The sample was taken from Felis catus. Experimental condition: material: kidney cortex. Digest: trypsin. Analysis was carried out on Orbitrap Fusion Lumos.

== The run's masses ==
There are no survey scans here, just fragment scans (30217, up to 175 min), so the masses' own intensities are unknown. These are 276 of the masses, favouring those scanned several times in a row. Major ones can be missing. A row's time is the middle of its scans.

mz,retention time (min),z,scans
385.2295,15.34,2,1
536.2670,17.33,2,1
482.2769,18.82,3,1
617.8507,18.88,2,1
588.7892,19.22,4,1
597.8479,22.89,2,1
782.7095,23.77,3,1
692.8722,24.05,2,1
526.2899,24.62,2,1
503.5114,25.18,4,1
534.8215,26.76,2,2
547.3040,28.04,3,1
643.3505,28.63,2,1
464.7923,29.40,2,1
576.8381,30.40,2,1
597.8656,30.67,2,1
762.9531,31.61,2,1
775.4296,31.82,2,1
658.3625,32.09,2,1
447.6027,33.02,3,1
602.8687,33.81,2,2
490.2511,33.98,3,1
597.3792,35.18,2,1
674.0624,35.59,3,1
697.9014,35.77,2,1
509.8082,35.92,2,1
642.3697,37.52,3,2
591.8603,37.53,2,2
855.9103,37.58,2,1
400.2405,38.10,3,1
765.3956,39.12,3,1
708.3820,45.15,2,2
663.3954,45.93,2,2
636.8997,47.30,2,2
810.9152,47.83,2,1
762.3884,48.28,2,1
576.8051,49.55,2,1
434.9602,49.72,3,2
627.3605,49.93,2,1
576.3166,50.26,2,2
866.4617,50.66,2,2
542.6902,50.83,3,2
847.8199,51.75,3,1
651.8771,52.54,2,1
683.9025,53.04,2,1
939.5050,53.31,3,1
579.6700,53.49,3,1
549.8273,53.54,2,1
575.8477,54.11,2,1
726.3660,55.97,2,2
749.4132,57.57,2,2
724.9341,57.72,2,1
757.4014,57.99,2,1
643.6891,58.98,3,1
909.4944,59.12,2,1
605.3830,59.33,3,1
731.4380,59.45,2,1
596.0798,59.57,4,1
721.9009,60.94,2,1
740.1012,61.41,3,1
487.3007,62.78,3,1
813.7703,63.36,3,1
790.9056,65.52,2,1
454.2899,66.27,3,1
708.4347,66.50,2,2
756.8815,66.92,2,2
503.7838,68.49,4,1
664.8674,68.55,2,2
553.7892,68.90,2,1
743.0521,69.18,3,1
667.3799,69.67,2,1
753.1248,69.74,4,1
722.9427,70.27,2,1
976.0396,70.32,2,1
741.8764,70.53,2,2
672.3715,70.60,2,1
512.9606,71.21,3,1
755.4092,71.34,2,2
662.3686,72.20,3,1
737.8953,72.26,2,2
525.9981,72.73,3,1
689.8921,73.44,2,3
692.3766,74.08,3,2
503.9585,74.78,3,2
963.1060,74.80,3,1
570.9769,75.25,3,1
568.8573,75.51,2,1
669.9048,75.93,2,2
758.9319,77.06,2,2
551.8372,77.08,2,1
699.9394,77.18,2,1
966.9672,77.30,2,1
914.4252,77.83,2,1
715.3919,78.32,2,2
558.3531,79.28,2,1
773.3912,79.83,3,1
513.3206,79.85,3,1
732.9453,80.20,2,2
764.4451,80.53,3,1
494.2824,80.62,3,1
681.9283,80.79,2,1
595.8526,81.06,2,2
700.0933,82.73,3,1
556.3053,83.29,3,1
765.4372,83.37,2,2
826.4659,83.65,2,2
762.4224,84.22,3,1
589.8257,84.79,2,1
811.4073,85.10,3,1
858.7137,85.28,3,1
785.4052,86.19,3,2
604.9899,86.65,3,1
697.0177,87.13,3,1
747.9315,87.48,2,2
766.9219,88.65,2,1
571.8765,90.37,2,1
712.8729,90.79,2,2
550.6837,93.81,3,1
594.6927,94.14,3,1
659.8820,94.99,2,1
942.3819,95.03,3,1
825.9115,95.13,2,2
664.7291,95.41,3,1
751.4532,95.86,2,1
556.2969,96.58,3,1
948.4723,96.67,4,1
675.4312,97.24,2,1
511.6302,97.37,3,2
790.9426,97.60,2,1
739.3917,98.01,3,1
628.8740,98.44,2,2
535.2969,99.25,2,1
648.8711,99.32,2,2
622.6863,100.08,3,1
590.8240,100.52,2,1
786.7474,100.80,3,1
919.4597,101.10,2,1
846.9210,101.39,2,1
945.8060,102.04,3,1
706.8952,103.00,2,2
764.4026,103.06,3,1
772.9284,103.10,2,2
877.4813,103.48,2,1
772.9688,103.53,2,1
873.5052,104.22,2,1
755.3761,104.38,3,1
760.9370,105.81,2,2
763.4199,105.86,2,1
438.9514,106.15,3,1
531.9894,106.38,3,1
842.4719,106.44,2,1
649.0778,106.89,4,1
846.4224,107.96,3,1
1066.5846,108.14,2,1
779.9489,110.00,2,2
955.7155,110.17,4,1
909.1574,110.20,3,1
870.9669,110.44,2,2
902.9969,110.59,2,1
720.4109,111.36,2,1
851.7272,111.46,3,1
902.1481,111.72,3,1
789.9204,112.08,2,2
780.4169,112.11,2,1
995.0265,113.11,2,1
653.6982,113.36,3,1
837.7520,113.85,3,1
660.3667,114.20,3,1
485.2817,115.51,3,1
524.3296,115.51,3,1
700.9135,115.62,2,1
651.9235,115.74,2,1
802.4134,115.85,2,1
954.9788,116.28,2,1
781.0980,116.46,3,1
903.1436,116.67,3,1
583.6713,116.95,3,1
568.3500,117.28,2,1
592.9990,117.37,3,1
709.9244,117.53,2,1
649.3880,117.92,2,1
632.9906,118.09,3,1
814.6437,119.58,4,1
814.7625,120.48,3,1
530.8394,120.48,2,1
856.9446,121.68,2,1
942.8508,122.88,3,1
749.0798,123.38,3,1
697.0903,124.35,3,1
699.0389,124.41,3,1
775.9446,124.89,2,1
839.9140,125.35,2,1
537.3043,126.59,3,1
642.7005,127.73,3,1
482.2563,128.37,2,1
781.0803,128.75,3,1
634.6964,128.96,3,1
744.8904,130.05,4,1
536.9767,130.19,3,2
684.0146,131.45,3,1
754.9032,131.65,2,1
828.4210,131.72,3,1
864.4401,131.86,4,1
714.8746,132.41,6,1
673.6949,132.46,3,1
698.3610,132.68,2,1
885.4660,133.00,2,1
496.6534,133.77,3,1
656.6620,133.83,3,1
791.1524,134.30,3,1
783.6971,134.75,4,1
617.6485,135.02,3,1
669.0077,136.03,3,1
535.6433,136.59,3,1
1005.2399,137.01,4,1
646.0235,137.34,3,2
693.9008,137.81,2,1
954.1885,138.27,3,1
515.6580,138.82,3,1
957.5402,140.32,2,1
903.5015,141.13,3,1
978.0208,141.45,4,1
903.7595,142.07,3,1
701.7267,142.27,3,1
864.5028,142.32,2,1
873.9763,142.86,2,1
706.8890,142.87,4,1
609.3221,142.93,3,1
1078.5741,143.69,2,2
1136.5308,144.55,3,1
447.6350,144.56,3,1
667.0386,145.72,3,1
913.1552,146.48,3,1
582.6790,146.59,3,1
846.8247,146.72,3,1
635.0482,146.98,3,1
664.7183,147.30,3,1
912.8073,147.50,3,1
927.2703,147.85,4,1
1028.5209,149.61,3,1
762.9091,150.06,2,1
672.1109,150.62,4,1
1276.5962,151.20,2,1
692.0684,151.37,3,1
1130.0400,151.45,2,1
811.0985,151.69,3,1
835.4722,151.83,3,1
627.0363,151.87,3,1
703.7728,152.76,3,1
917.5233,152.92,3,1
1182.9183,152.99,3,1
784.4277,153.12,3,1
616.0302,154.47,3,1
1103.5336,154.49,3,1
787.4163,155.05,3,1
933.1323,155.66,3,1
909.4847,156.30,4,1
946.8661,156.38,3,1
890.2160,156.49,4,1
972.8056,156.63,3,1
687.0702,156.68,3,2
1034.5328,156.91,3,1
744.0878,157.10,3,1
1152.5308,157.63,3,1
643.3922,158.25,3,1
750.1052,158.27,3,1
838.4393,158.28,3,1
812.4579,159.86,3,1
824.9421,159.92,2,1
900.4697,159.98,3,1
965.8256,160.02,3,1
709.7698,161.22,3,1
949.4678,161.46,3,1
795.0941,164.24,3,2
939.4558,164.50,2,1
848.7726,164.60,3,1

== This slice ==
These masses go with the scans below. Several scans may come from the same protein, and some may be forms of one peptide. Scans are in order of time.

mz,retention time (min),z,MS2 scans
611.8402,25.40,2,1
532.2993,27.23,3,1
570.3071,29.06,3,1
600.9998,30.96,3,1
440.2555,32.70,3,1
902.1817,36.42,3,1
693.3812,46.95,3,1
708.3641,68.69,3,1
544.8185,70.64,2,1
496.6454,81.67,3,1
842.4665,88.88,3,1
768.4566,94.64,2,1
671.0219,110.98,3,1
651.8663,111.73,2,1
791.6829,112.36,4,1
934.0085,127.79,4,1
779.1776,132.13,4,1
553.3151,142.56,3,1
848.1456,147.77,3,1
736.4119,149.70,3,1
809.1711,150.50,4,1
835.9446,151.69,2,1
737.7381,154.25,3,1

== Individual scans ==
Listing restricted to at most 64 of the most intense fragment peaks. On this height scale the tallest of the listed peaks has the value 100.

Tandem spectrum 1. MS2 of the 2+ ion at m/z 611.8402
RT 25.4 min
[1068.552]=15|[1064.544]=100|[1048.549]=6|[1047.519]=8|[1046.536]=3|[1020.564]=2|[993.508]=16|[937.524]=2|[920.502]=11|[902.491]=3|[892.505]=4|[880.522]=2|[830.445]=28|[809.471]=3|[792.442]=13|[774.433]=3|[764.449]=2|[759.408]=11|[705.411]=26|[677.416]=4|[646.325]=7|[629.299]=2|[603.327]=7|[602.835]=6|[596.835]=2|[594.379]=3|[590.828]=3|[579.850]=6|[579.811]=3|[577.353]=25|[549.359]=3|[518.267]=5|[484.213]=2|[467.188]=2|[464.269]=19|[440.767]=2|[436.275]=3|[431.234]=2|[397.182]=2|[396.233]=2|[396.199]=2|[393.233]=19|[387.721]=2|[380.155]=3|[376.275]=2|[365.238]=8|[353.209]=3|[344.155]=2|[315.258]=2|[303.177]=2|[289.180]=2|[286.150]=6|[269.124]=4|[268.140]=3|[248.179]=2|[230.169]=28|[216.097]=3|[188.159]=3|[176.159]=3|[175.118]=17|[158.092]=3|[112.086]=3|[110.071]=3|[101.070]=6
Ion assignments: y1 175.118, y2 303.177, y3 431.234, y4 518.267, y5 646.325, y6 759.408, y7 830.445, b1 393.233, b2 464.269, b3 577.353, b4 705.411, b5 792.442, b6 920.502, y1-NH3 158.092, y2-NH3 286.150, y5-NH3 629.299, b5-H2O 774.433, b6-H2O 902.491, a1 365.238, a2 436.275, a3 549.359, a4 677.416, a5 764.449, a6 892.505, precursor-H2O(2+) 602.835, precursor-NH3(2+) 603.327, int. QS 216.097, int. QSQ 344.155, Imm-Q 101.070, Imm-R-NH3 112.086, tag ion 230.169
What it could be:
1. [TMT6plex]-YALQSQQR: 0.99
From: Acetyl-CoA acyltransferase 2 (ACAA2, A0ABI7Y556)

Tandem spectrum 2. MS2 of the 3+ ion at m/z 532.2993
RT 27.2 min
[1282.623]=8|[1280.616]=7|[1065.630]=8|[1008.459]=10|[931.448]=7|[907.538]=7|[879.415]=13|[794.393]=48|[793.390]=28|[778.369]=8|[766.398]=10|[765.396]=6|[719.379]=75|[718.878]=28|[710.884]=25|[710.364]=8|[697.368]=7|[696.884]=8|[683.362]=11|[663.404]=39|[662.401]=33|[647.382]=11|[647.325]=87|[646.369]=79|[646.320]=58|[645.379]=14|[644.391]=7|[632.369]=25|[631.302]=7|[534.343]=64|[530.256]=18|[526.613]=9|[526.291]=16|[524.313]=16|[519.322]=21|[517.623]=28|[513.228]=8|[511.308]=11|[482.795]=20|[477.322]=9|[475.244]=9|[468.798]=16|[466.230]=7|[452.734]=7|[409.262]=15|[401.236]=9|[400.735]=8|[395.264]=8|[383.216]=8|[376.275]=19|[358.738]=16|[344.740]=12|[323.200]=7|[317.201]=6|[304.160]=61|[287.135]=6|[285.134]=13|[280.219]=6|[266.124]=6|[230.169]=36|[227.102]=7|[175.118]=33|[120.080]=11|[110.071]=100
Ion assignments: y1 175.118, y2 304.160, y4 530.256, y5 631.302, y6 778.369, y7 879.415, y8 1008.459, b2(2+) 358.738, b3(2+) 409.262, b4(2+) 482.795, b5 1065.630, b7(2+) 646.369, b8(2+) 710.884, y2-NH3 287.135, y4-NH3 513.228, b5-H2O(2+) 524.313, precursor-H2O(3+) 526.291, Imm-F 120.080, tag ion 230.169
What it could be:
1. [TMT6plex]-K[TMT6plex]ETFTPEER: 0.99
From: 2-oxoadipate dehydrogenase complex component E1 (DHTKD1, A0ABI7Y358)
Further peaks fit a co-eluting peptide: [TMT6plex]-SVDDFHQGTK[TMT6plex] [z=3] - y1 376.275, y2 477.322, y3 534.343, b4 646.320, y4 662.401, b5 793.390

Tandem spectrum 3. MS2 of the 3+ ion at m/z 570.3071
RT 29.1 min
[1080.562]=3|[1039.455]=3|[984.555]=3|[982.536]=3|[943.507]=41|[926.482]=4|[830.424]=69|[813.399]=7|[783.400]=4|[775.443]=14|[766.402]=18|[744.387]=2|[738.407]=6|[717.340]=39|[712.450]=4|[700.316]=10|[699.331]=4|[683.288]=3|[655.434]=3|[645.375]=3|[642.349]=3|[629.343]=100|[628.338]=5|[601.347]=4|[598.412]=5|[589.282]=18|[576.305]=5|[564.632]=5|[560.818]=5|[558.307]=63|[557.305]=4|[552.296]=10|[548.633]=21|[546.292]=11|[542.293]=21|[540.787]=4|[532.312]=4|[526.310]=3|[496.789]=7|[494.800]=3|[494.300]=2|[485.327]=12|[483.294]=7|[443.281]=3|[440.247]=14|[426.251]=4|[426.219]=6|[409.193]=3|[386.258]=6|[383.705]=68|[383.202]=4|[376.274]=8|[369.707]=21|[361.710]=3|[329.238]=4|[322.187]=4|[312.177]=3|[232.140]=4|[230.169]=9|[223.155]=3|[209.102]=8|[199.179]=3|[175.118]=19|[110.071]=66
Ion assignments: y1 175.118, y2 312.177, y3 426.219, y4 589.282, y5 717.340, y6 830.424, y7 943.507, y8 1080.562, y8(2+) 540.787, y9(2+) 576.305, b1 329.238, b2 443.281, b3 558.307, b4 629.343, b5 766.402, b5(2+) 383.705, b6(2+) 440.247, b7(2+) 496.789, b8(2+) 560.818, b9(2+) 642.349, y3-NH3 409.193, y5-NH3 700.316, y6-NH3 813.399, y7-NH3 926.482, b2-NH3 426.251, a4 601.347, a5 738.407, precursor-NH3(3+) 564.632, int. AH 209.102, int. AHL 322.187, Imm-H 110.071, tag ion 230.169
What it could be:
1. [TMT6plex]-VNDAHLLQYNHR: 0.99
From: Galectin (LGALS3, A0ABI7Z349)

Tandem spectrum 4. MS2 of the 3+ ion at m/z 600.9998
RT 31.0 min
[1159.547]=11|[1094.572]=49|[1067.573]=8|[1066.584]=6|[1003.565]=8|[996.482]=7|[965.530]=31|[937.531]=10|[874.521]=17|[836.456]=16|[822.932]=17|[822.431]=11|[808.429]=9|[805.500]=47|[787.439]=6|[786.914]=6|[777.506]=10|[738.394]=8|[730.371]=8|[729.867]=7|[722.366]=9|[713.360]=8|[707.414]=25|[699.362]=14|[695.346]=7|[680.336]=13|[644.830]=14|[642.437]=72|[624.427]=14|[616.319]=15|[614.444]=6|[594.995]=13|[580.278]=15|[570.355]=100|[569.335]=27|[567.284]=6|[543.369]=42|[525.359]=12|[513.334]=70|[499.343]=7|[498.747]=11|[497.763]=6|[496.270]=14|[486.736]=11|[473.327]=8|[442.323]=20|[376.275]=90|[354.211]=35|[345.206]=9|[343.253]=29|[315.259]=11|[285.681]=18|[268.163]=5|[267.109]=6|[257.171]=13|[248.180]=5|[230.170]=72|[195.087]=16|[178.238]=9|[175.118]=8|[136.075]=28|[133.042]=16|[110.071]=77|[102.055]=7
Ion assignments: y1 376.275, y2 513.334, y2(2+) 257.171, y3 570.355, y3(2+) 285.681, y4 707.414, y4(2+) 354.211, y5 836.456, y6 996.482, y6(2+) 498.747, y7 1159.547, y7(2+) 580.278, y9(2+) 680.336, y10(2+) 729.867, b1 343.253, b2 442.323, b3 543.369, b4 642.437, b5 805.500, b6 965.530, b7 1094.572, b8(2+) 616.319, b9(2+) 644.830, b10(2+) 713.360, b3-H2O 525.359, b4-H2O 624.427, a1 315.259, a4 614.444, a5 777.506, a6 937.531, a7 1066.584, precursor-H2O(3+) 594.995, int. HG 195.087, int. EH 267.109, Imm-E 102.055, Imm-H 110.071, Imm-C(cam) 133.042, Imm-Y 136.075, tag ion 230.170, y10(2+) M+1 730.371
What it could be:
1. [TMT6plex]-LVTVYC[Carbamidomethyl]EHGHK[TMT6plex]: 0.99
From: 2-oxoadipate dehydrogenase complex component E1 (DHTKD1, A0ABI7Y358)
Further peaks fit a co-eluting peptide: [TMT6plex]-EHIEQQIQTYQR [z=3] - y1 175.118, b2 496.270, y4 567.284, y5 695.346, b4 738.394, y6 808.429

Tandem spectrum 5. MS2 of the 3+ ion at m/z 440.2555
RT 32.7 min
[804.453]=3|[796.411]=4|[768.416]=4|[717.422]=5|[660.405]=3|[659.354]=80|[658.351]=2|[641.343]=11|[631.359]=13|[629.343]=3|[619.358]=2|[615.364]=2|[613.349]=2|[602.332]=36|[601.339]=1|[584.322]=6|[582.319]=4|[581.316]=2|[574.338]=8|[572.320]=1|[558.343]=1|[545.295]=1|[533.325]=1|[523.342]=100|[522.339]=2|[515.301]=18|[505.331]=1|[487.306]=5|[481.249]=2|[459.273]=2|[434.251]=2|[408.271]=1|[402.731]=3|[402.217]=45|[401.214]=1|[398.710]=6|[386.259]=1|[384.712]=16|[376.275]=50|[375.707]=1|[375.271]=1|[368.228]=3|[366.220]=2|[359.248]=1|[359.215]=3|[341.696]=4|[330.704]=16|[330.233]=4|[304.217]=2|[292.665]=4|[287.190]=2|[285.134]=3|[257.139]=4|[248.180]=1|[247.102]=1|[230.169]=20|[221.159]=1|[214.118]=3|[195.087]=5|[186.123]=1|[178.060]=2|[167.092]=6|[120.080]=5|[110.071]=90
Ion assignments: y1 376.275, y2 523.342, y3 660.405, y3(2+) 330.704, y4 717.422, y4(2+) 359.215, y5 804.453, y5(2+) 402.731, y6(2+) 459.273, b1 287.190, b2 402.217, b3 515.301, b4 602.332, b5 659.354, b6 796.411, b6(2+) 398.710, y1-NH3 359.248, y2-H2O 505.331, b4-H2O 584.322, b5-H2O 641.343, a3 487.306, a4 574.338, a5 631.359, a6 768.416, precursor-H2O(3+) 434.251, int. GH-CO 167.092, int. GH 195.087, int. HF-CO 257.139, int. HF 285.134, Imm-H 110.071, Imm-F 120.080, tag ion 230.169
What it could be:
1. [TMT6plex]-GDLSGHFK[TMT6plex]: 0.99
From: Annexin (ANXA3, A0ABI7ZDA7)

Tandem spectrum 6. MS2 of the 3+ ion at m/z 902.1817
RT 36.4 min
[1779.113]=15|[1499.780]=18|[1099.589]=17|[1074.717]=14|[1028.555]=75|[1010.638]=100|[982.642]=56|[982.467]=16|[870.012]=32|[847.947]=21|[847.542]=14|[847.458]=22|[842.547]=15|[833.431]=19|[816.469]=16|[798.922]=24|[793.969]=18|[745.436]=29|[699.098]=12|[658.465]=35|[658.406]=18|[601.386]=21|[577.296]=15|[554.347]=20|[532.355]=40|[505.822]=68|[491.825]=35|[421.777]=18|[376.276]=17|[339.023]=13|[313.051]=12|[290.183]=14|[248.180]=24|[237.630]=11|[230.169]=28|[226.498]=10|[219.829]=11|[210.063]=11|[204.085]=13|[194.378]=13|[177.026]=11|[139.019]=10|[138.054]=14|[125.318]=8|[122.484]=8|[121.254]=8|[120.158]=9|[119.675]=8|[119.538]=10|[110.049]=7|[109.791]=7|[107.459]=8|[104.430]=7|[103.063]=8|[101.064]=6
Ion assignments: y1 376.276, y3 601.386, y4 658.406, y5 745.436, y6 816.469, y8 1028.555, y9 1099.589, y13 1499.780, y14(2+) 798.922, b2 658.465, b4 842.547, b4(2+) 421.777, b6 1010.638, b6(2+) 505.822, b7(2+) 554.347, b12-H2O(2+) 793.969, a6 982.642, tag ion 230.169
What it could be:
1. [TMT6plex]-AK[TMT6plex]PSPAPPPTTTAPDASGPQK[TMT6plex] via the M+1 peak: 0.99
From: Peroxisomal biogenesis factor 19 (PEX19, A0ABI7WXI1)

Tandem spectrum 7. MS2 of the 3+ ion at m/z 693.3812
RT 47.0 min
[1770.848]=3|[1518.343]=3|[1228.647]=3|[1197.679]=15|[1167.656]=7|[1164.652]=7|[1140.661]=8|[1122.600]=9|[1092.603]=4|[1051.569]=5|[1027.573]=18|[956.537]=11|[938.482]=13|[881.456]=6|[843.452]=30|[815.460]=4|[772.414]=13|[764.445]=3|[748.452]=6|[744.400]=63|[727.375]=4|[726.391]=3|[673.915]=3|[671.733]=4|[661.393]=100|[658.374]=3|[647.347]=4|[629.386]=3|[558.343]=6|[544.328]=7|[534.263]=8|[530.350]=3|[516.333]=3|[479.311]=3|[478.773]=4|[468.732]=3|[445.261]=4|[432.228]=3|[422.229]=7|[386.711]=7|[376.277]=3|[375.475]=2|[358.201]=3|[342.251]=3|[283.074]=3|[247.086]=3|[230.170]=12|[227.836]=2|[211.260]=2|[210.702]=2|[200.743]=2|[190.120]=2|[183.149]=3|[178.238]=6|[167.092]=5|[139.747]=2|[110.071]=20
Ion assignments: y6 534.263, y7 647.347, y8 744.400, y9 881.456, y10 938.482, y11 1051.569, y12 1122.600, b2 445.261, b3 544.328, b4 658.374, b6 772.414, b7 843.452, b8 956.537, b9 1027.573, b10 1140.661, b11 1197.679, y8-H2O 726.391, y8-NH3 727.375, y9-H2O(2+) 432.228, a3 516.333, a7 815.460, Imm-H 110.071, tag ion 230.170
What it could be:
1. [TMT6plex]-TNVNGGAIALGHPLGGSGTR: 0.99
From: Acetyl-CoA acyltransferase 2 (ACAA2, A0ABI7Y556)

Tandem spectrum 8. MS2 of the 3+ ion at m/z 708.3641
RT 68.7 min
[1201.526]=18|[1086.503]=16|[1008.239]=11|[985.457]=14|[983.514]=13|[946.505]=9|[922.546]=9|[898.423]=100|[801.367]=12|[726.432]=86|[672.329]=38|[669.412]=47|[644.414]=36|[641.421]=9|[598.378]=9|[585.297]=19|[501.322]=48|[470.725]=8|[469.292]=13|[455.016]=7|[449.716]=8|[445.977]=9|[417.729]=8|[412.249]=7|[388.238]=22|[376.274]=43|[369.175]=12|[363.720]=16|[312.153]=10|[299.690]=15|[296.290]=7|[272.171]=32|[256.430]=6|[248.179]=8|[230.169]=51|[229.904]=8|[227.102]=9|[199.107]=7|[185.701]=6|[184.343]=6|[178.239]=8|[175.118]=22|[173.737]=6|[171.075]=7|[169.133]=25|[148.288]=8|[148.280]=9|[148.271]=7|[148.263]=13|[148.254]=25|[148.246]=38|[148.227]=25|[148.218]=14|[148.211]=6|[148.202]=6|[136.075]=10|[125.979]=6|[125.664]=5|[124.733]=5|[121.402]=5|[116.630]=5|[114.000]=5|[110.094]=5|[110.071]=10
Ion assignments: y1 175.118, y2 272.171, y5 585.297, y6 672.329, y7 801.367, y8 898.423, y8(2+) 449.716, y9 985.457, y10 1086.503, y11 1201.526, b2 388.238, b3 501.322, b4 598.378, b5 669.412, b6 726.432, b8 922.546, int. PE-CO 199.107, int. PE 227.102, int. PVD 312.153, int. GPVD 369.175, tag ion 230.169
What it could be:
1. [TMT6plex]-ASLPAGPVDTSPESPSEPR: 0.99
From: Paralemmin 3 (PALM3, A0ABI8ASW0)

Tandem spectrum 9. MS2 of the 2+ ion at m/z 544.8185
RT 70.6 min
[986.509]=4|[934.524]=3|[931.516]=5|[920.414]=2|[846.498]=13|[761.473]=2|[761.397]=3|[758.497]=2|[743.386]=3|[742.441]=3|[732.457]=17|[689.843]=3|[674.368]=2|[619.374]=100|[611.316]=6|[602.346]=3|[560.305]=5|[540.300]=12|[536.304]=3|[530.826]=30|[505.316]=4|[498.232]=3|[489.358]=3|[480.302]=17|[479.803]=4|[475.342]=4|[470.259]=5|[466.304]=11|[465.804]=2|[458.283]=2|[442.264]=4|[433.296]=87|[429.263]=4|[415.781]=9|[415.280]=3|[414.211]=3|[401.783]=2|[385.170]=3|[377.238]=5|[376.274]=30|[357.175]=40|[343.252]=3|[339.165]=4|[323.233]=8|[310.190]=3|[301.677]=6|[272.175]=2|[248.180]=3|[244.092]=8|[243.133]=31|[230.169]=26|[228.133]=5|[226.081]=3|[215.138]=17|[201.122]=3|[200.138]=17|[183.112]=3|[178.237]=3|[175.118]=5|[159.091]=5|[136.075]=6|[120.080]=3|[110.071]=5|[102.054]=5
Ion assignments: y1 376.274, y2 433.296, y3 619.374, y4 732.457, y5 846.498, b2 243.133, b3 357.175, b4 470.259, y3-NH3 602.346, b3-H2O 339.165, a2 215.138, a4 442.264, precursor-NH3(2+) 536.304, int. NL-CO 200.138, int. EN-H2O 226.081, int. NL 228.133, int. EN 244.092, int. NLW 414.211, Imm-E 102.054, Imm-W 159.091, tag ion 230.169
What it could be:
1. LENLWGK[TMT6plex]: 0.98
From: Galectin (LGALS3, A0ABI7Z349)

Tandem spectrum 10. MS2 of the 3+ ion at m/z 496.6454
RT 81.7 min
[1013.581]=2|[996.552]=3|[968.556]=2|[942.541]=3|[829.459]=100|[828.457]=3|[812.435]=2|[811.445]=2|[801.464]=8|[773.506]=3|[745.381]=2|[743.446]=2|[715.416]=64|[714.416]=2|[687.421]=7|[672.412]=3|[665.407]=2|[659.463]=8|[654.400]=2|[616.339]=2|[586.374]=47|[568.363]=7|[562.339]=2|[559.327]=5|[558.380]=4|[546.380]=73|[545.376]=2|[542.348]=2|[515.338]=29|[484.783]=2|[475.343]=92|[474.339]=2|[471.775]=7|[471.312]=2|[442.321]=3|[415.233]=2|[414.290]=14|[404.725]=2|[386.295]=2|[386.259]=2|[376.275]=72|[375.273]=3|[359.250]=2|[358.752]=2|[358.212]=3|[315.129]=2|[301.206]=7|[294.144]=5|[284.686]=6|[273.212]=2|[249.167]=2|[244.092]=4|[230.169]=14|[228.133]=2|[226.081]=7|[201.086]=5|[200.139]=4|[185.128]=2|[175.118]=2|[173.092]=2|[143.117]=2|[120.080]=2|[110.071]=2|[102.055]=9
Ion assignments: y1 376.275, y2 475.343, y3 546.380, y4 659.463, y5 773.506, b1 301.206, b2 414.290, b3 515.338, b4 586.374, b5 715.416, b6 829.459, b7 942.541, b8 1013.581, y1-NH3 359.250, b4-H2O 568.363, b6-H2O 811.445, b6-NH3 812.435, b8-NH3 996.552, a1 273.212, a2 386.295, a4 558.380, a5 687.421, a6 801.464, int. TA 173.092, int. LA 185.128, int. NL-CO 200.139, int. AE 201.086, int. EN-H2O 226.081, int. NL 228.133, int. EN 244.092, int. AEN 315.129, Imm-E 102.055, tag ion 230.169
What it could be:
1. [TMT6plex]-AITAENLAVK[TMT6plex]: 0.99
From: Acetyl-CoA acyltransferase 2 (ACAA2, A0ABI7Y556)

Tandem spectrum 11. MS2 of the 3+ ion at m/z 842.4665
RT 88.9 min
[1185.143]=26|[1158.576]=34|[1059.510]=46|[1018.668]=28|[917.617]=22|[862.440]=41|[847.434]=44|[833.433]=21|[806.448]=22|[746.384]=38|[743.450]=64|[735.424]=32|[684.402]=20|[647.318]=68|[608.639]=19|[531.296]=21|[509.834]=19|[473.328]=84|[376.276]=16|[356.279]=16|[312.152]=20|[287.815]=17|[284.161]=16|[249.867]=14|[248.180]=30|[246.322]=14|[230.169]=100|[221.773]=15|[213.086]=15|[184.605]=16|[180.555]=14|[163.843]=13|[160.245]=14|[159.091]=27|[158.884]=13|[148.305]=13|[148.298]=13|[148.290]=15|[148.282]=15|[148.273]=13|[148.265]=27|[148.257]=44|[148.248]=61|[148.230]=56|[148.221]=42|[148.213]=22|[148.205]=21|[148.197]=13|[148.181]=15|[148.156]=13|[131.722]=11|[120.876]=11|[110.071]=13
Ion assignments: y1 376.276, y2 473.328, y4 917.617, y5 1018.668, y5(2+) 509.834, y7(2+) 684.402, b4 647.318, b5 746.384, b6 847.434, b8 1059.510, b9 1158.576, int. PDV 312.152, Imm-W 159.091, tag ion 230.169
What it could be:
1. [TMT6plex]-SQSDVTPDVWYTSK[TMT6plex]PK[TMT6plex]: 0.99
From: Alpha-L-fucosidase (FUCA2, A0ABI7WXS8)

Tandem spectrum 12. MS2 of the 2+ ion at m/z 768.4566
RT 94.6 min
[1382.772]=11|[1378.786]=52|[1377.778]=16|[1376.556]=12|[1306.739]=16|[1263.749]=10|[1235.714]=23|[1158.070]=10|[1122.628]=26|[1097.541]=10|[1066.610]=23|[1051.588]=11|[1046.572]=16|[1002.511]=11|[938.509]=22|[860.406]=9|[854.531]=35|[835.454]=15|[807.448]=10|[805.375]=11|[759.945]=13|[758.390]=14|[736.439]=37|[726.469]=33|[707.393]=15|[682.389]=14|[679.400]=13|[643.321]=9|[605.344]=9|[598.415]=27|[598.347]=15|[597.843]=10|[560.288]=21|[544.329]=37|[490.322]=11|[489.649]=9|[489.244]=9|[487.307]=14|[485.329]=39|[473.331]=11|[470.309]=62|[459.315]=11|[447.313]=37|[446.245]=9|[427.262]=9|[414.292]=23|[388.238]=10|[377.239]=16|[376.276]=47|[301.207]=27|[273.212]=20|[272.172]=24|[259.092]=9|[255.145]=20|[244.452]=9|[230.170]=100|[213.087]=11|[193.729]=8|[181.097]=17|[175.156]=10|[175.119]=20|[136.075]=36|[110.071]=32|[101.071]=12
Ion assignments: y1 175.119, y2 272.172, y4 470.309, y6 682.389, y8 938.509, y9 1051.588, y10 1122.628, y11 1235.714, b1 301.207, b2 414.292, b3 485.329, b4 598.415, b5 726.469, b6 854.531, b8 1066.610, y2-NH3 255.145, a1 273.212, precursor-NH3(2+) 759.945, Imm-Q 101.071, tag ion 230.170
What it could be:
1. [TMT6plex]-ALALQQPDVVPR: 0.99
From: Insulin like growth factor binding protein acid labile subunit (IGFALS, A0ABI7WBJ0)

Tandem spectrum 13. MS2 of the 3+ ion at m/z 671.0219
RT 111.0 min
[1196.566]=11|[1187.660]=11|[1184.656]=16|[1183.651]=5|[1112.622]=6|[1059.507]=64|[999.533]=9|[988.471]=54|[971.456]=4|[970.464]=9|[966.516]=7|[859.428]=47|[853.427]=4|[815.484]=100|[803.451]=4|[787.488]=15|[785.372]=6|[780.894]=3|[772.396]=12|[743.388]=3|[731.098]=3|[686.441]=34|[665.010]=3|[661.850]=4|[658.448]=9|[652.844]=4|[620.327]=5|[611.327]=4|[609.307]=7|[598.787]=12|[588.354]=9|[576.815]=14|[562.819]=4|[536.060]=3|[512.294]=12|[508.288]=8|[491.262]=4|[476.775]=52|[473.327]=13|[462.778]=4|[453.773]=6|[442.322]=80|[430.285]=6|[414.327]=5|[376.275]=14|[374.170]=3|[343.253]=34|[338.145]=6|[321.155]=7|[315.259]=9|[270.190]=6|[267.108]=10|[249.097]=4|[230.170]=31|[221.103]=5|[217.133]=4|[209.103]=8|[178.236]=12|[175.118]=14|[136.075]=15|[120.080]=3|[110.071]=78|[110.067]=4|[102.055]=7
Ion assignments: y1 175.118, y4 508.288, y6 772.396, y7 859.428, y8 988.471, y9 1059.507, y10 1196.566, y10(2+) 598.787, y13(2+) 785.372, b1 343.253, b2 442.322, b4 686.441, b5 815.484, b6(2+) 476.775, b7(2+) 512.294, b8(2+) 576.815, b9(2+) 620.327, b12(2+) 780.894, y2-NH3 321.155, y4-NH3 491.262, y8-H2O 970.464, b9-H2O(2+) 611.327, b10-H2O(2+) 661.850, a1 315.259, a2 414.327, a4 658.448, a5 787.488, precursor-H2O(3+) 665.010, int. HA 209.103, int. EH-H2O 249.097, int. EH 267.108, int. EHA 338.145, int. PFE 374.170, Imm-E 102.055, Imm-H 110.071, Imm-F 120.080, Imm-Y 136.075, tag ion 230.170
What it could be:
1. [TMT6plex]-LVPFEHAESTYGLYR: 0.99
From: 6-phosphogluconolactonase (PGLS, A0ABI8AAY0)

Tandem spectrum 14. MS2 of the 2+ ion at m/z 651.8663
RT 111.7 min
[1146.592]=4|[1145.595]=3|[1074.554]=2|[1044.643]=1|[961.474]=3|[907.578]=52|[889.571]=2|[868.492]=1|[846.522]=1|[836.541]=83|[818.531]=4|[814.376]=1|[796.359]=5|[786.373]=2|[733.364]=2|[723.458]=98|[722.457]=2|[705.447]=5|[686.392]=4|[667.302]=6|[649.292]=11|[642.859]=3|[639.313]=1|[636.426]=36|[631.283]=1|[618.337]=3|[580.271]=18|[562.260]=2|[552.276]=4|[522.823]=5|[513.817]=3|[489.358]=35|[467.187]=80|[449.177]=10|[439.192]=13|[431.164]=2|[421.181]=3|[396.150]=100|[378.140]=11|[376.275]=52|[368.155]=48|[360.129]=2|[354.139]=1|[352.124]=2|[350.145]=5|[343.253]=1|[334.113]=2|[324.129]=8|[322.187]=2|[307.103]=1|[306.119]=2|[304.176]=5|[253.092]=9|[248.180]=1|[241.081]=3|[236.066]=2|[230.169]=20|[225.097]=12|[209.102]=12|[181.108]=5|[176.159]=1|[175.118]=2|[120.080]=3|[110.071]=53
Ion assignments: y1 376.275, y2 489.358, y3 636.426, y4 723.458, y5 836.541, y6 907.578, y7 1044.643, y7(2+) 522.823, b3 396.150, b4 467.187, b5 580.271, b6 667.302, b7 814.376, y4-H2O 705.447, y5-H2O 818.531, y6-H2O 889.571, y7-H2O(2+) 513.817, b2-H2O 241.081, b3-H2O 378.140, b4-H2O 449.177, b5-H2O 562.260, b6-H2O 649.292, b7-H2O 796.359, a3 368.155, a4 439.192, a5 552.276, a7 786.373, precursor-H2O(2+) 642.859, int. HA-CO 181.108, int. HA 209.102, int. DH-CO 225.097, int. DH 253.092, int. HAL 322.187, int. DHA 324.129, Imm-H 110.071, Imm-F 120.080, tag ion 230.169
What it could be:
1. [Acetyl]-TDHALSFLK[TMT6plex]: 0.99
From: a variant or close relative of ADP/ATP translocase (SLC25A4, A0ABI7VVB8)
Further peaks fit a co-eluting peptide: [TMT6plex]-ILDDIC[Carbamidomethyl]VAR [z=2] - y1 175.118, y5 618.337, b4 686.392, y6 733.364, y8 961.474

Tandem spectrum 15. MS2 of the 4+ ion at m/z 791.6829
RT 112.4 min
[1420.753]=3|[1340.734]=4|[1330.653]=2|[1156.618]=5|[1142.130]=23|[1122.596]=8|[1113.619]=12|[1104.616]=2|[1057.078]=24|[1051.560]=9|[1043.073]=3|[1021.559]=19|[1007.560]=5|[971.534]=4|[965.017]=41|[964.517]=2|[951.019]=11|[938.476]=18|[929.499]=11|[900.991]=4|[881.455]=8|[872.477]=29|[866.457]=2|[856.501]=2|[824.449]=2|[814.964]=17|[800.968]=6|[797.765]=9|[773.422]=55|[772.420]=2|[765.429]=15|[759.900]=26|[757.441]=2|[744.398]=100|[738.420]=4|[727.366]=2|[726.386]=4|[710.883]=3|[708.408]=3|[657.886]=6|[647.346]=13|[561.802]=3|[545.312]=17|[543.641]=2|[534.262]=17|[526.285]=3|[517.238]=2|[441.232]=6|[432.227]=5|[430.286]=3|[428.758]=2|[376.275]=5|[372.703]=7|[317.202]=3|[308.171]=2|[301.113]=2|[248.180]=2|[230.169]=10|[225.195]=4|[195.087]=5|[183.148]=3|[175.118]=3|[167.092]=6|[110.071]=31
Relative to scan 7, this peptide measures about 1085.58 Da heavier. Recurring here: scan 7's y6, y7, y8, y9, y10, y11 and y12.
Ion assignments: y1 175.118, y6 534.262, y7 647.346, y8 744.398, y8(2+) 372.703, y9 881.455, y9(2+) 441.232, y10 938.476, y11 1051.560, y11(2+) 526.285, y12 1122.596, y12(2+) 561.802, y16 1420.753, y16(2+) 710.883, y23(3+) 797.765, b1 317.202, b2 430.286, b3 545.312, b5 773.422, b8(2+) 657.886, b9(2+) 708.408, b10(2+) 765.429, b11(2+) 814.964, b12(2+) 872.477, b13(2+) 900.991, b14(2+) 929.499, b15(2+) 965.017, b16(2+) 1021.559, b17(2+) 1057.078, b18(2+) 1113.619, b19(2+) 1142.130, y6-NH3 517.238, y8-H2O 726.386, y8-NH3 727.366, y9-H2O(2+) 432.227, b18-H2O(2+) 1104.616, int. GH-CO 167.092, int. GH 195.087, int. N[Deamidated]GGA 301.113, int. LGH 308.171, int. PSK[TMT6plex]TN 757.441, int. PSK[TMT6plex]TNV 856.501, Imm-H 110.071, tag ion 230.169
What it could be:
1. [TMT6plex]-SLDLDPSK[TMT6plex]TNVN[Deamidated]GGAIALGHPLGGSGTR: 0.99
From: Acetyl-CoA acyltransferase 2 (ACAA2, A0ABI7Y556)

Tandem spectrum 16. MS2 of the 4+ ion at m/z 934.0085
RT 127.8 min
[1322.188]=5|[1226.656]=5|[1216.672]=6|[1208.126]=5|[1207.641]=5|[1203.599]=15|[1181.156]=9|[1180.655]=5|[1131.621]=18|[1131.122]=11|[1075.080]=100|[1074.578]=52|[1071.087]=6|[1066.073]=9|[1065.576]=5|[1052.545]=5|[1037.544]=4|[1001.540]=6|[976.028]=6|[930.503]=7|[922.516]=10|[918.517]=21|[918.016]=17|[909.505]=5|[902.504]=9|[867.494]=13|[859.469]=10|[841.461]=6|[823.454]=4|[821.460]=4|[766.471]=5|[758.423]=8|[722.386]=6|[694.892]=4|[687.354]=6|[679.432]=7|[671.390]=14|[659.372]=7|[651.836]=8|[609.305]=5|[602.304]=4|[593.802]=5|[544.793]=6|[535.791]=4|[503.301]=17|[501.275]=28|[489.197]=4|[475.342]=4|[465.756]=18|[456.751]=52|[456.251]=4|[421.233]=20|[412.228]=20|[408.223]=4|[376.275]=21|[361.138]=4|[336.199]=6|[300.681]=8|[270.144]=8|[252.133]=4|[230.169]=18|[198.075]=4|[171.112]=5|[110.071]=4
Ion assignments: y1 376.275, y2 475.342, y4 679.432, y6 922.516, y7 1037.544, y11(2+) 867.494, y12(2+) 918.016, y15(2+) 1074.578, y16(2+) 1131.122, y17(2+) 1180.655, b3 503.301, b5 671.390, b6 758.423, b7 859.469, b8 930.503, b9 1001.540, b11 1203.599, y12-NH3(2+) 909.505, y15-H2O(2+) 1065.576, y15-NH3(2+) 1066.073, b7-H2O 841.461, int. TPA-H2O 252.133, int. TPA 270.144, tag ion 230.169, y12(2+) M+1 918.517, y15(2+) M+1 1075.080, y16(2+) M+1 1131.621, y17(2+) M+1 1181.156
What it could be:
1. [TMT6plex]-ATTPASTAASDVAVIPTDTPLK[TMT6plex]EDNEGFVK[TMT6plex]: 0.99
From: Sperm associated antigen 9 (SPAG9, A0ABI7Y9C1)

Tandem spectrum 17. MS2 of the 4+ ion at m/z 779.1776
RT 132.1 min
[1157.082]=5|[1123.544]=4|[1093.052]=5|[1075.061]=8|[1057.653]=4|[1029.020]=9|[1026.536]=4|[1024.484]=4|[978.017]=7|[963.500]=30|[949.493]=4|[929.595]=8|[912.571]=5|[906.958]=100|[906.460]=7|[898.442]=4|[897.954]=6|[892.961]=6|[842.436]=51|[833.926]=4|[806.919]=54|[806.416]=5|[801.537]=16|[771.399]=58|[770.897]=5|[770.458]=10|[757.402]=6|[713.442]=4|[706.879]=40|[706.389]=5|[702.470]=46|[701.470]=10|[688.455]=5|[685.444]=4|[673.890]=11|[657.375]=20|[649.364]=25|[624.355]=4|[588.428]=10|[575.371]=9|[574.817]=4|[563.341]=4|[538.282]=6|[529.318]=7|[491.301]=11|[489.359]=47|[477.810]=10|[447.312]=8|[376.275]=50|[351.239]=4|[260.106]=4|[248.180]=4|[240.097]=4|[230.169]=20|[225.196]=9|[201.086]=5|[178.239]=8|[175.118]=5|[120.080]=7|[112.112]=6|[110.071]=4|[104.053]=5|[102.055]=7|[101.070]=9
Ion assignments: y1 376.275, y2 489.359, y3 588.428, y4 702.470, y5 801.537, y6 929.595, y7 1057.653, b2 701.470, b2(2+) 351.239, b5(2+) 477.810, b7(2+) 563.341, b9(2+) 649.364, b10(2+) 706.879, b11(2+) 771.399, b12(2+) 806.919, b13(2+) 842.436, b14(2+) 906.958, b15(2+) 963.500, b16(2+) 1029.020, b17(2+) 1093.052, b18(2+) 1157.082, y4-NH3 685.444, y6-NH3 912.571, b13-NH3(2+) 833.926, b14-H2O(2+) 897.954, b14-NH3(2+) 898.442, int. EA 201.086, int. MQ 260.106, Imm-Q 101.070, Imm-E 102.055, Imm-M 104.053, tag ion 230.169
What it could be:
1. [TMT6plex]-K[TMT6plex]NPGVGNGDDEAAELMQQVNVLK[TMT6plex]: 0.99
From: End-binding protein 1 (MAPRE1, A0ABI7ZAR0)
Further peaks fit a co-eluting peptide: [TMT6plex]-GELQLPPPPPPGHYGAWAAQELQAK[TMT6plex] [z=4] - y2 447.312, b3 529.318, y3 575.371, b4 657.375, y4 688.455, b5 770.458

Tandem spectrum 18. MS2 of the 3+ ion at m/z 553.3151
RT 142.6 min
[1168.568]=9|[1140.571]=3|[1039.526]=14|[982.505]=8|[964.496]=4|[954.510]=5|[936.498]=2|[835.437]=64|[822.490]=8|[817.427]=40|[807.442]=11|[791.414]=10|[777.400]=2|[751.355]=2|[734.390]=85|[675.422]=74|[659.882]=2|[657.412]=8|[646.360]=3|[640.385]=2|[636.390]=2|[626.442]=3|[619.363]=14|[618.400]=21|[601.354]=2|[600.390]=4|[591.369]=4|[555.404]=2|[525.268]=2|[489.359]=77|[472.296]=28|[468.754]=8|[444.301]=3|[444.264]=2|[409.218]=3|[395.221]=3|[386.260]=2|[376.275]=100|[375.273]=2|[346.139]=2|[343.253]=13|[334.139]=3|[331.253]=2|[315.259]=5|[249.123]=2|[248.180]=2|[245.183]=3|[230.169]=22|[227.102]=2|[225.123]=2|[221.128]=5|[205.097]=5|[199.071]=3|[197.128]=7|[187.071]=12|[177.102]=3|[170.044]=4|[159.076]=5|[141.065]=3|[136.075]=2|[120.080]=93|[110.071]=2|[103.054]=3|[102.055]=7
Ion assignments: y1 376.275, y2 489.359, y2(2+) 245.183, y3 618.400, y4 675.422, y5 822.490, b1 343.253, b2 472.296, b3 619.363, b4 734.390, b5 835.437, b6 982.505, b7 1039.526, b8 1168.568, y3-H2O 600.390, y4-H2O 657.412, b3-H2O 601.354, b5-H2O 817.427, b6-H2O 964.496, a1 315.259, a2 444.301, a3 591.369, a5 807.442, a6 954.510, a8 1140.571, int. GE-CO 159.076, int. FG-CO 177.102, int. GE 187.071, int. FG 205.097, int. TF-CO 221.128, int. TF 249.123, int. FGE 334.139, Imm-E 102.055, Imm-F 120.080, tag ion 230.169
What it could be:
1. [TMT6plex]-IEFDTFGELK[TMT6plex] via the M+1 peak: 0.99
From: Fumarate hydratase, mitochondrial (FH, A0ABI7WHS5)

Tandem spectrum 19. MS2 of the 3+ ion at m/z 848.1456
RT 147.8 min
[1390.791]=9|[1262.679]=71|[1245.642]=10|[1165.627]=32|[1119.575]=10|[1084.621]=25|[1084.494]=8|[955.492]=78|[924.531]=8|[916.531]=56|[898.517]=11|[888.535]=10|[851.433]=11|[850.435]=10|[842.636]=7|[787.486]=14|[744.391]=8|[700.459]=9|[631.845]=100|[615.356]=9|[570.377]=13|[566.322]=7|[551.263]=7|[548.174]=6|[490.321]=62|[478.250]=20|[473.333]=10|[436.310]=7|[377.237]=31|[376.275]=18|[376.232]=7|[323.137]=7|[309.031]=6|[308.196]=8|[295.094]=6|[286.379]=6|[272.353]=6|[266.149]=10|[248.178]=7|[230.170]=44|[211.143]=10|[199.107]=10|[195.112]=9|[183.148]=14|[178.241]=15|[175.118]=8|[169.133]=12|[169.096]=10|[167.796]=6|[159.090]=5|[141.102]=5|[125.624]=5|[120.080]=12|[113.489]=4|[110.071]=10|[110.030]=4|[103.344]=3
Ion assignments: y1 175.118, y5 615.356, y6 744.391, y8 955.492, y8(2+) 478.250, y10 1165.627, y11 1262.679, y11(2+) 631.845, b1 377.237, b2 490.321, b4 700.459, b5 787.486, b6 916.531, b8 1084.621, b6-H2O 898.517, a6 888.535, int. PA-CO 141.102, int. PA 169.096, int. IP-CO 183.148, int. PP 195.112, int. IP 211.143, int. PAP 266.149, int. PPI 308.196, Imm-F 120.080, tag ion 230.170
What it could be:
1. [TMT6plex]-FIPLSEPAPVPPIPNEQQLAR: 0.99
From: COP9 signalosome complex subunit 8 (A0ABI7WWX5)

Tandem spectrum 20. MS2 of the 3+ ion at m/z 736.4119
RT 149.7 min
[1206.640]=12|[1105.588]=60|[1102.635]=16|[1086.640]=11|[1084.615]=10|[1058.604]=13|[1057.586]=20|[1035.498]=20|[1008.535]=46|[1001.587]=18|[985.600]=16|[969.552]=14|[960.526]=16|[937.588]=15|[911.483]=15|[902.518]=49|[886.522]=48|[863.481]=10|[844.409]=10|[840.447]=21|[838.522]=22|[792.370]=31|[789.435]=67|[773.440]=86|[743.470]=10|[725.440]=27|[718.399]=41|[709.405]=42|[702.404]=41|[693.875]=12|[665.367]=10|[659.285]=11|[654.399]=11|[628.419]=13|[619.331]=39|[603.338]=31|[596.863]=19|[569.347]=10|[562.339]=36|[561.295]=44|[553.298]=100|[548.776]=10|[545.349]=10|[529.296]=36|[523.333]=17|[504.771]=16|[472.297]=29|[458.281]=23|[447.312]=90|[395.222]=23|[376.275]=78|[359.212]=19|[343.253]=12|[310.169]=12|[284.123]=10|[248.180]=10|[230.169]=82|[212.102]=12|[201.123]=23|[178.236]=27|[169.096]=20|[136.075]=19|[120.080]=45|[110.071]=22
Ion assignments: y1 376.275, y2 447.312, y3 562.339, y4 709.405, y5 840.447, y6 911.483, y7 1008.535, y7(2+) 504.771, y8 1105.588, y8(2+) 553.298, y9 1206.640, b1 359.212, b2 472.297, b3 619.331, b4 718.399, b5 789.435, b6 902.518, b7 1001.587, b8 1102.635, b4-CH4SO 654.399, b5-CH4SO 725.440, b6-CH4SO 838.522, b7-CH4SO 937.588, b8-H2O 1084.615, int. PA 169.096, int. VT 201.123, int. PPAMFD 659.285, Imm-F 120.080, tag ion 230.169
What it could be:
1. [TMT6plex]-ELM[Oxidation]VALVTPPAMFDAK[TMT6plex]: 0.99
From: Annexin (ANXA3, A0ABI7ZDA7)

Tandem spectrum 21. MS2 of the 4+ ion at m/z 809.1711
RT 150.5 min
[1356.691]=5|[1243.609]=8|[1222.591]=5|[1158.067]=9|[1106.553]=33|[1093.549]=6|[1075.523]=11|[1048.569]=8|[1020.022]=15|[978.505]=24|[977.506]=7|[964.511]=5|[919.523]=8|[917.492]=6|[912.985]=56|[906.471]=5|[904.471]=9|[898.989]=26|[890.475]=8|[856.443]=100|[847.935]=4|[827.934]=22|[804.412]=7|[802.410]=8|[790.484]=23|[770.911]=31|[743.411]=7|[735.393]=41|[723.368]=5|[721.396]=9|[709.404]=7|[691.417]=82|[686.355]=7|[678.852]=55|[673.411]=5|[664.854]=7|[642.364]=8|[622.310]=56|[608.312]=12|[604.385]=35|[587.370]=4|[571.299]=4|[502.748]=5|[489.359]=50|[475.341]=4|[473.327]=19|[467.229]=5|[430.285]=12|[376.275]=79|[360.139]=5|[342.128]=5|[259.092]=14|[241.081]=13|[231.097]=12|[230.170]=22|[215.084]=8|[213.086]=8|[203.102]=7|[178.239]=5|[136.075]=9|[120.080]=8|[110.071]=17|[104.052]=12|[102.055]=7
Ion assignments: y1 376.275, y2 489.359, y3 604.385, y4 691.417, y5 790.484, y6 919.523, y7 1048.569, b2 430.285, b4 642.364, b5 743.411, b6 906.471, b7 977.506, b8 1106.553, b9 1243.609, b9(2+) 622.310, b10 1356.691, b10(2+) 678.852, b11(2+) 735.393, b12(2+) 770.911, b13(2+) 827.934, b14(2+) 856.443, b15(2+) 912.985, b16(2+) 978.505, b18(2+) 1093.549, b19(2+) 1158.067, b20(2+) 1222.591, y4-H2O 673.411, b14-NH3(2+) 847.935, b15-NH3(2+) 904.471, b17-H2O(2+) 1020.022, int. TE-CO 203.102, int. PD 213.086, int. TE 231.097, int. EE-H2O 241.081, int. EE 259.092, int. TEE-H2O 342.128, int. TEE 360.139, Imm-E 102.055, Imm-M 104.052, Imm-H 110.071, Imm-Y 136.075, tag ion 230.170
What it could be:
1. [TMT6plex]-SIPDTYAEHLIANGLMTEEEVSDIK[TMT6plex]: 0.99
From: 2-oxoadipate dehydrogenase complex component E1 (DHTKD1, A0ABI7Y358)

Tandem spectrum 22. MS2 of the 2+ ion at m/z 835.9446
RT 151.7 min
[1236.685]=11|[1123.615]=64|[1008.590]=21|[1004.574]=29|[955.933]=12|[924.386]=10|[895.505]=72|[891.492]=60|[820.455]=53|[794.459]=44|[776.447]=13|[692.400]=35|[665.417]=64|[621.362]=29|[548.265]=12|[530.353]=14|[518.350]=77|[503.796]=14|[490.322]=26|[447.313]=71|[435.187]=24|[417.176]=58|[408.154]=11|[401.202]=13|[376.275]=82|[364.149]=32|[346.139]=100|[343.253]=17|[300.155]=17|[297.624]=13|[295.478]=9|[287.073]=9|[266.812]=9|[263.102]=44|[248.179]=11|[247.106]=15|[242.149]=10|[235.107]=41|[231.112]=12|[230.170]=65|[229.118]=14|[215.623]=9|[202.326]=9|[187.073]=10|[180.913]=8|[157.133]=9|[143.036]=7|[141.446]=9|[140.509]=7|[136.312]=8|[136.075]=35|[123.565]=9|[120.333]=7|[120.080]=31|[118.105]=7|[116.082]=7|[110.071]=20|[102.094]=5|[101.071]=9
Ion assignments: y1 376.275, y2 447.313, y3 518.350, y4 665.417, y5 794.459, y6 895.505, y7 1008.590, y8 1123.615, b2 263.102, b3 364.149, b4 435.187, b5 548.265, y5-H2O 776.447, b3-H2O 346.139, b4-H2O 417.176, a2 235.107, int. ID 229.118, int. AID 300.155, int. TAID 401.202, Imm-F 120.080, tag ion 230.170
What it could be:
1. DFTAIDLTEFAAK[TMT6plex]: 0.99
From: Acetyl-CoA acyltransferase 2 (ACAA2, A0ABI7Y556)

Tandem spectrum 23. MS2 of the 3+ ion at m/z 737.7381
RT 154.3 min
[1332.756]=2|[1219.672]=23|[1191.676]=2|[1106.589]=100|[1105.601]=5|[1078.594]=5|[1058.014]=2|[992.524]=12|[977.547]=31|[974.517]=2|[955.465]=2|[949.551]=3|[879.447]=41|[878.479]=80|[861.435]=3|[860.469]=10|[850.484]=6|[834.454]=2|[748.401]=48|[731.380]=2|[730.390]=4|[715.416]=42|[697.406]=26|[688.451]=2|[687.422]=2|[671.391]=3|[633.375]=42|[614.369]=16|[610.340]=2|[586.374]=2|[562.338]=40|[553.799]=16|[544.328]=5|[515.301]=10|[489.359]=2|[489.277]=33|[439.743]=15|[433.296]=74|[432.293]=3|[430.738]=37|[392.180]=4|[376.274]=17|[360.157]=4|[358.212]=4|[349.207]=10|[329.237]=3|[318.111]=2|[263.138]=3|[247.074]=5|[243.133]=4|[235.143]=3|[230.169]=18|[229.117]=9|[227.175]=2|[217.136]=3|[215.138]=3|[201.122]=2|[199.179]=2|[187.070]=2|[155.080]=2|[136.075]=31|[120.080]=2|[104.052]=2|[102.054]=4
Ion assignments: y1 376.274, y2 433.296, y3 562.338, y4 633.375, y5 748.401, y6 879.447, y7 992.524, y8 1105.601, b1 329.237, b3 515.301, b4 614.369, b5 715.416, b6 878.479, b7 977.547, b8 1106.589, b9 1219.672, b10 1332.756, y3-H2O 544.328, y5-H2O 730.390, y5-NH3 731.380, y6-H2O 861.435, y7-H2O 974.517, b5-H2O 697.406, b6-H2O 860.469, a4 586.374, a5 687.422, a6 850.484, a7 949.551, a8 1078.594, a9 1191.676, int. GE 187.070, int. LL-CO 199.179, int. VT 201.122, int. EL-CO 215.138, int. LL 227.175, int. EV 229.117, int. YV-CO 235.143, int. EL 243.133, int. MD 247.074, int. YV 263.138, int. MDA 318.111, int. LLM 358.212, int. LMD 360.157, int. YVE 392.180, Imm-E 102.054, Imm-M 104.052, Imm-Y 136.075, tag ion 230.169
What it could be:
1. [TMT6plex]-VGEVTYVELLMDAEGK[TMT6plex]: 0.99
From: RRM domain-containing protein (HNRNPM, A0ABI7ZIK1)

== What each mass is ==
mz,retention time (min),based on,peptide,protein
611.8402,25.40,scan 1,[TMT6plex]-YALQSQQR,ACAA2
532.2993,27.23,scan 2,[TMT6plex]-K[TMT6plex]ETFTPEER,DHTKD1
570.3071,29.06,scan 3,[TMT6plex]-VNDAHLLQYNHR,LGALS3
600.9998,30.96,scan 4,[TMT6plex]-LVTVYC[Carbamidomethyl]EHGHK[TMT6plex],DHTKD1
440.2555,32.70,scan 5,[TMT6plex]-GDLSGHFK[TMT6plex],ANXA3
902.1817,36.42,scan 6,[TMT6plex]-AK[TMT6plex]PSPAPPPTTTAPDASGPQK[TMT6plex] via the M+1 peak,PEX19
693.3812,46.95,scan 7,[TMT6plex]-TNVNGGAIALGHPLGGSGTR,ACAA2
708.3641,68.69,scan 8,[TMT6plex]-ASLPAGPVDTSPESPSEPR,PALM3
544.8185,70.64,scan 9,LENLWGK[TMT6plex],LGALS3
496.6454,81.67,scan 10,[TMT6plex]-AITAENLAVK[TMT6plex],ACAA2
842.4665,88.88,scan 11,[TMT6plex]-SQSDVTPDVWYTSK[TMT6plex]PK[TMT6plex],FUCA2
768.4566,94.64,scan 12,[TMT6plex]-ALALQQPDVVPR,IGFALS
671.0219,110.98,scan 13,[TMT6plex]-LVPFEHAESTYGLYR,PGLS
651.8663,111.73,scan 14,[Acetyl]-TDHALSFLK[TMT6plex],a variant or close relative of SLC25A4
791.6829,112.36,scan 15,[TMT6plex]-SLDLDPSK[TMT6plex]TNVN[Deamidated]GGAIALGHPLGGSGTR,ACAA2
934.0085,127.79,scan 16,[TMT6plex]-ATTPASTAASDVAVIPTDTPLK[TMT6plex]EDNEGFVK[TMT6plex],SPAG9
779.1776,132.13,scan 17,[TMT6plex]-K[TMT6plex]NPGVGNGDDEAAELMQQVNVLK[TMT6plex],MAPRE1
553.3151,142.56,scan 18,[TMT6plex]-IEFDTFGELK[TMT6plex] via the M+1 peak,"Fumarate hydratase, mitochondrial (A0ABI7WHS5)"
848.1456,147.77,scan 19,[TMT6plex]-FIPLSEPAPVPPIPNEQQLAR,COP9 signalosome complex subunit 8 (A0ABI7WWX5)
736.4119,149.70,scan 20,[TMT6plex]-ELM[Oxidation]VALVTPPAMFDAK[TMT6plex],ANXA3
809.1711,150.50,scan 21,[TMT6plex]-SIPDTYAEHLIANGLMTEEEVSDIK[TMT6plex],DHTKD1
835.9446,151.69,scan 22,DFTAIDLTEFAAK[TMT6plex],ACAA2
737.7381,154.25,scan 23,[TMT6plex]-VGEVTYVELLMDAEGK[TMT6plex],HNRNPM

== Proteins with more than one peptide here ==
- Scans 1, 7, 10, 15 and 22: 5 peptides of Acetyl-CoA acyltransferase 2 (ACAA2, A0ABI7Y556). These scans cover residues 26-38, 162-171, 182-189 and 333-360 of its 397 residues.
- Scans 2, 4 and 21: 3 peptides of 2-oxoadipate dehydrogenase complex component E1 (DHTKD1, A0ABI7Y358). These scans cover residues 60-70, 156-164 and 458-482 of its 920 residues.
- Scans 3 and 9: 2 peptides of Galectin (LGALS3, A0ABI7Z349). These scans cover residues 217-223 and 253-264 of its 290 residues.
- Scans 5 and 20: 2 peptides of Annexin (ANXA3, A0ABI7ZDA7). These scans cover residues 74-97 of its 336 residues.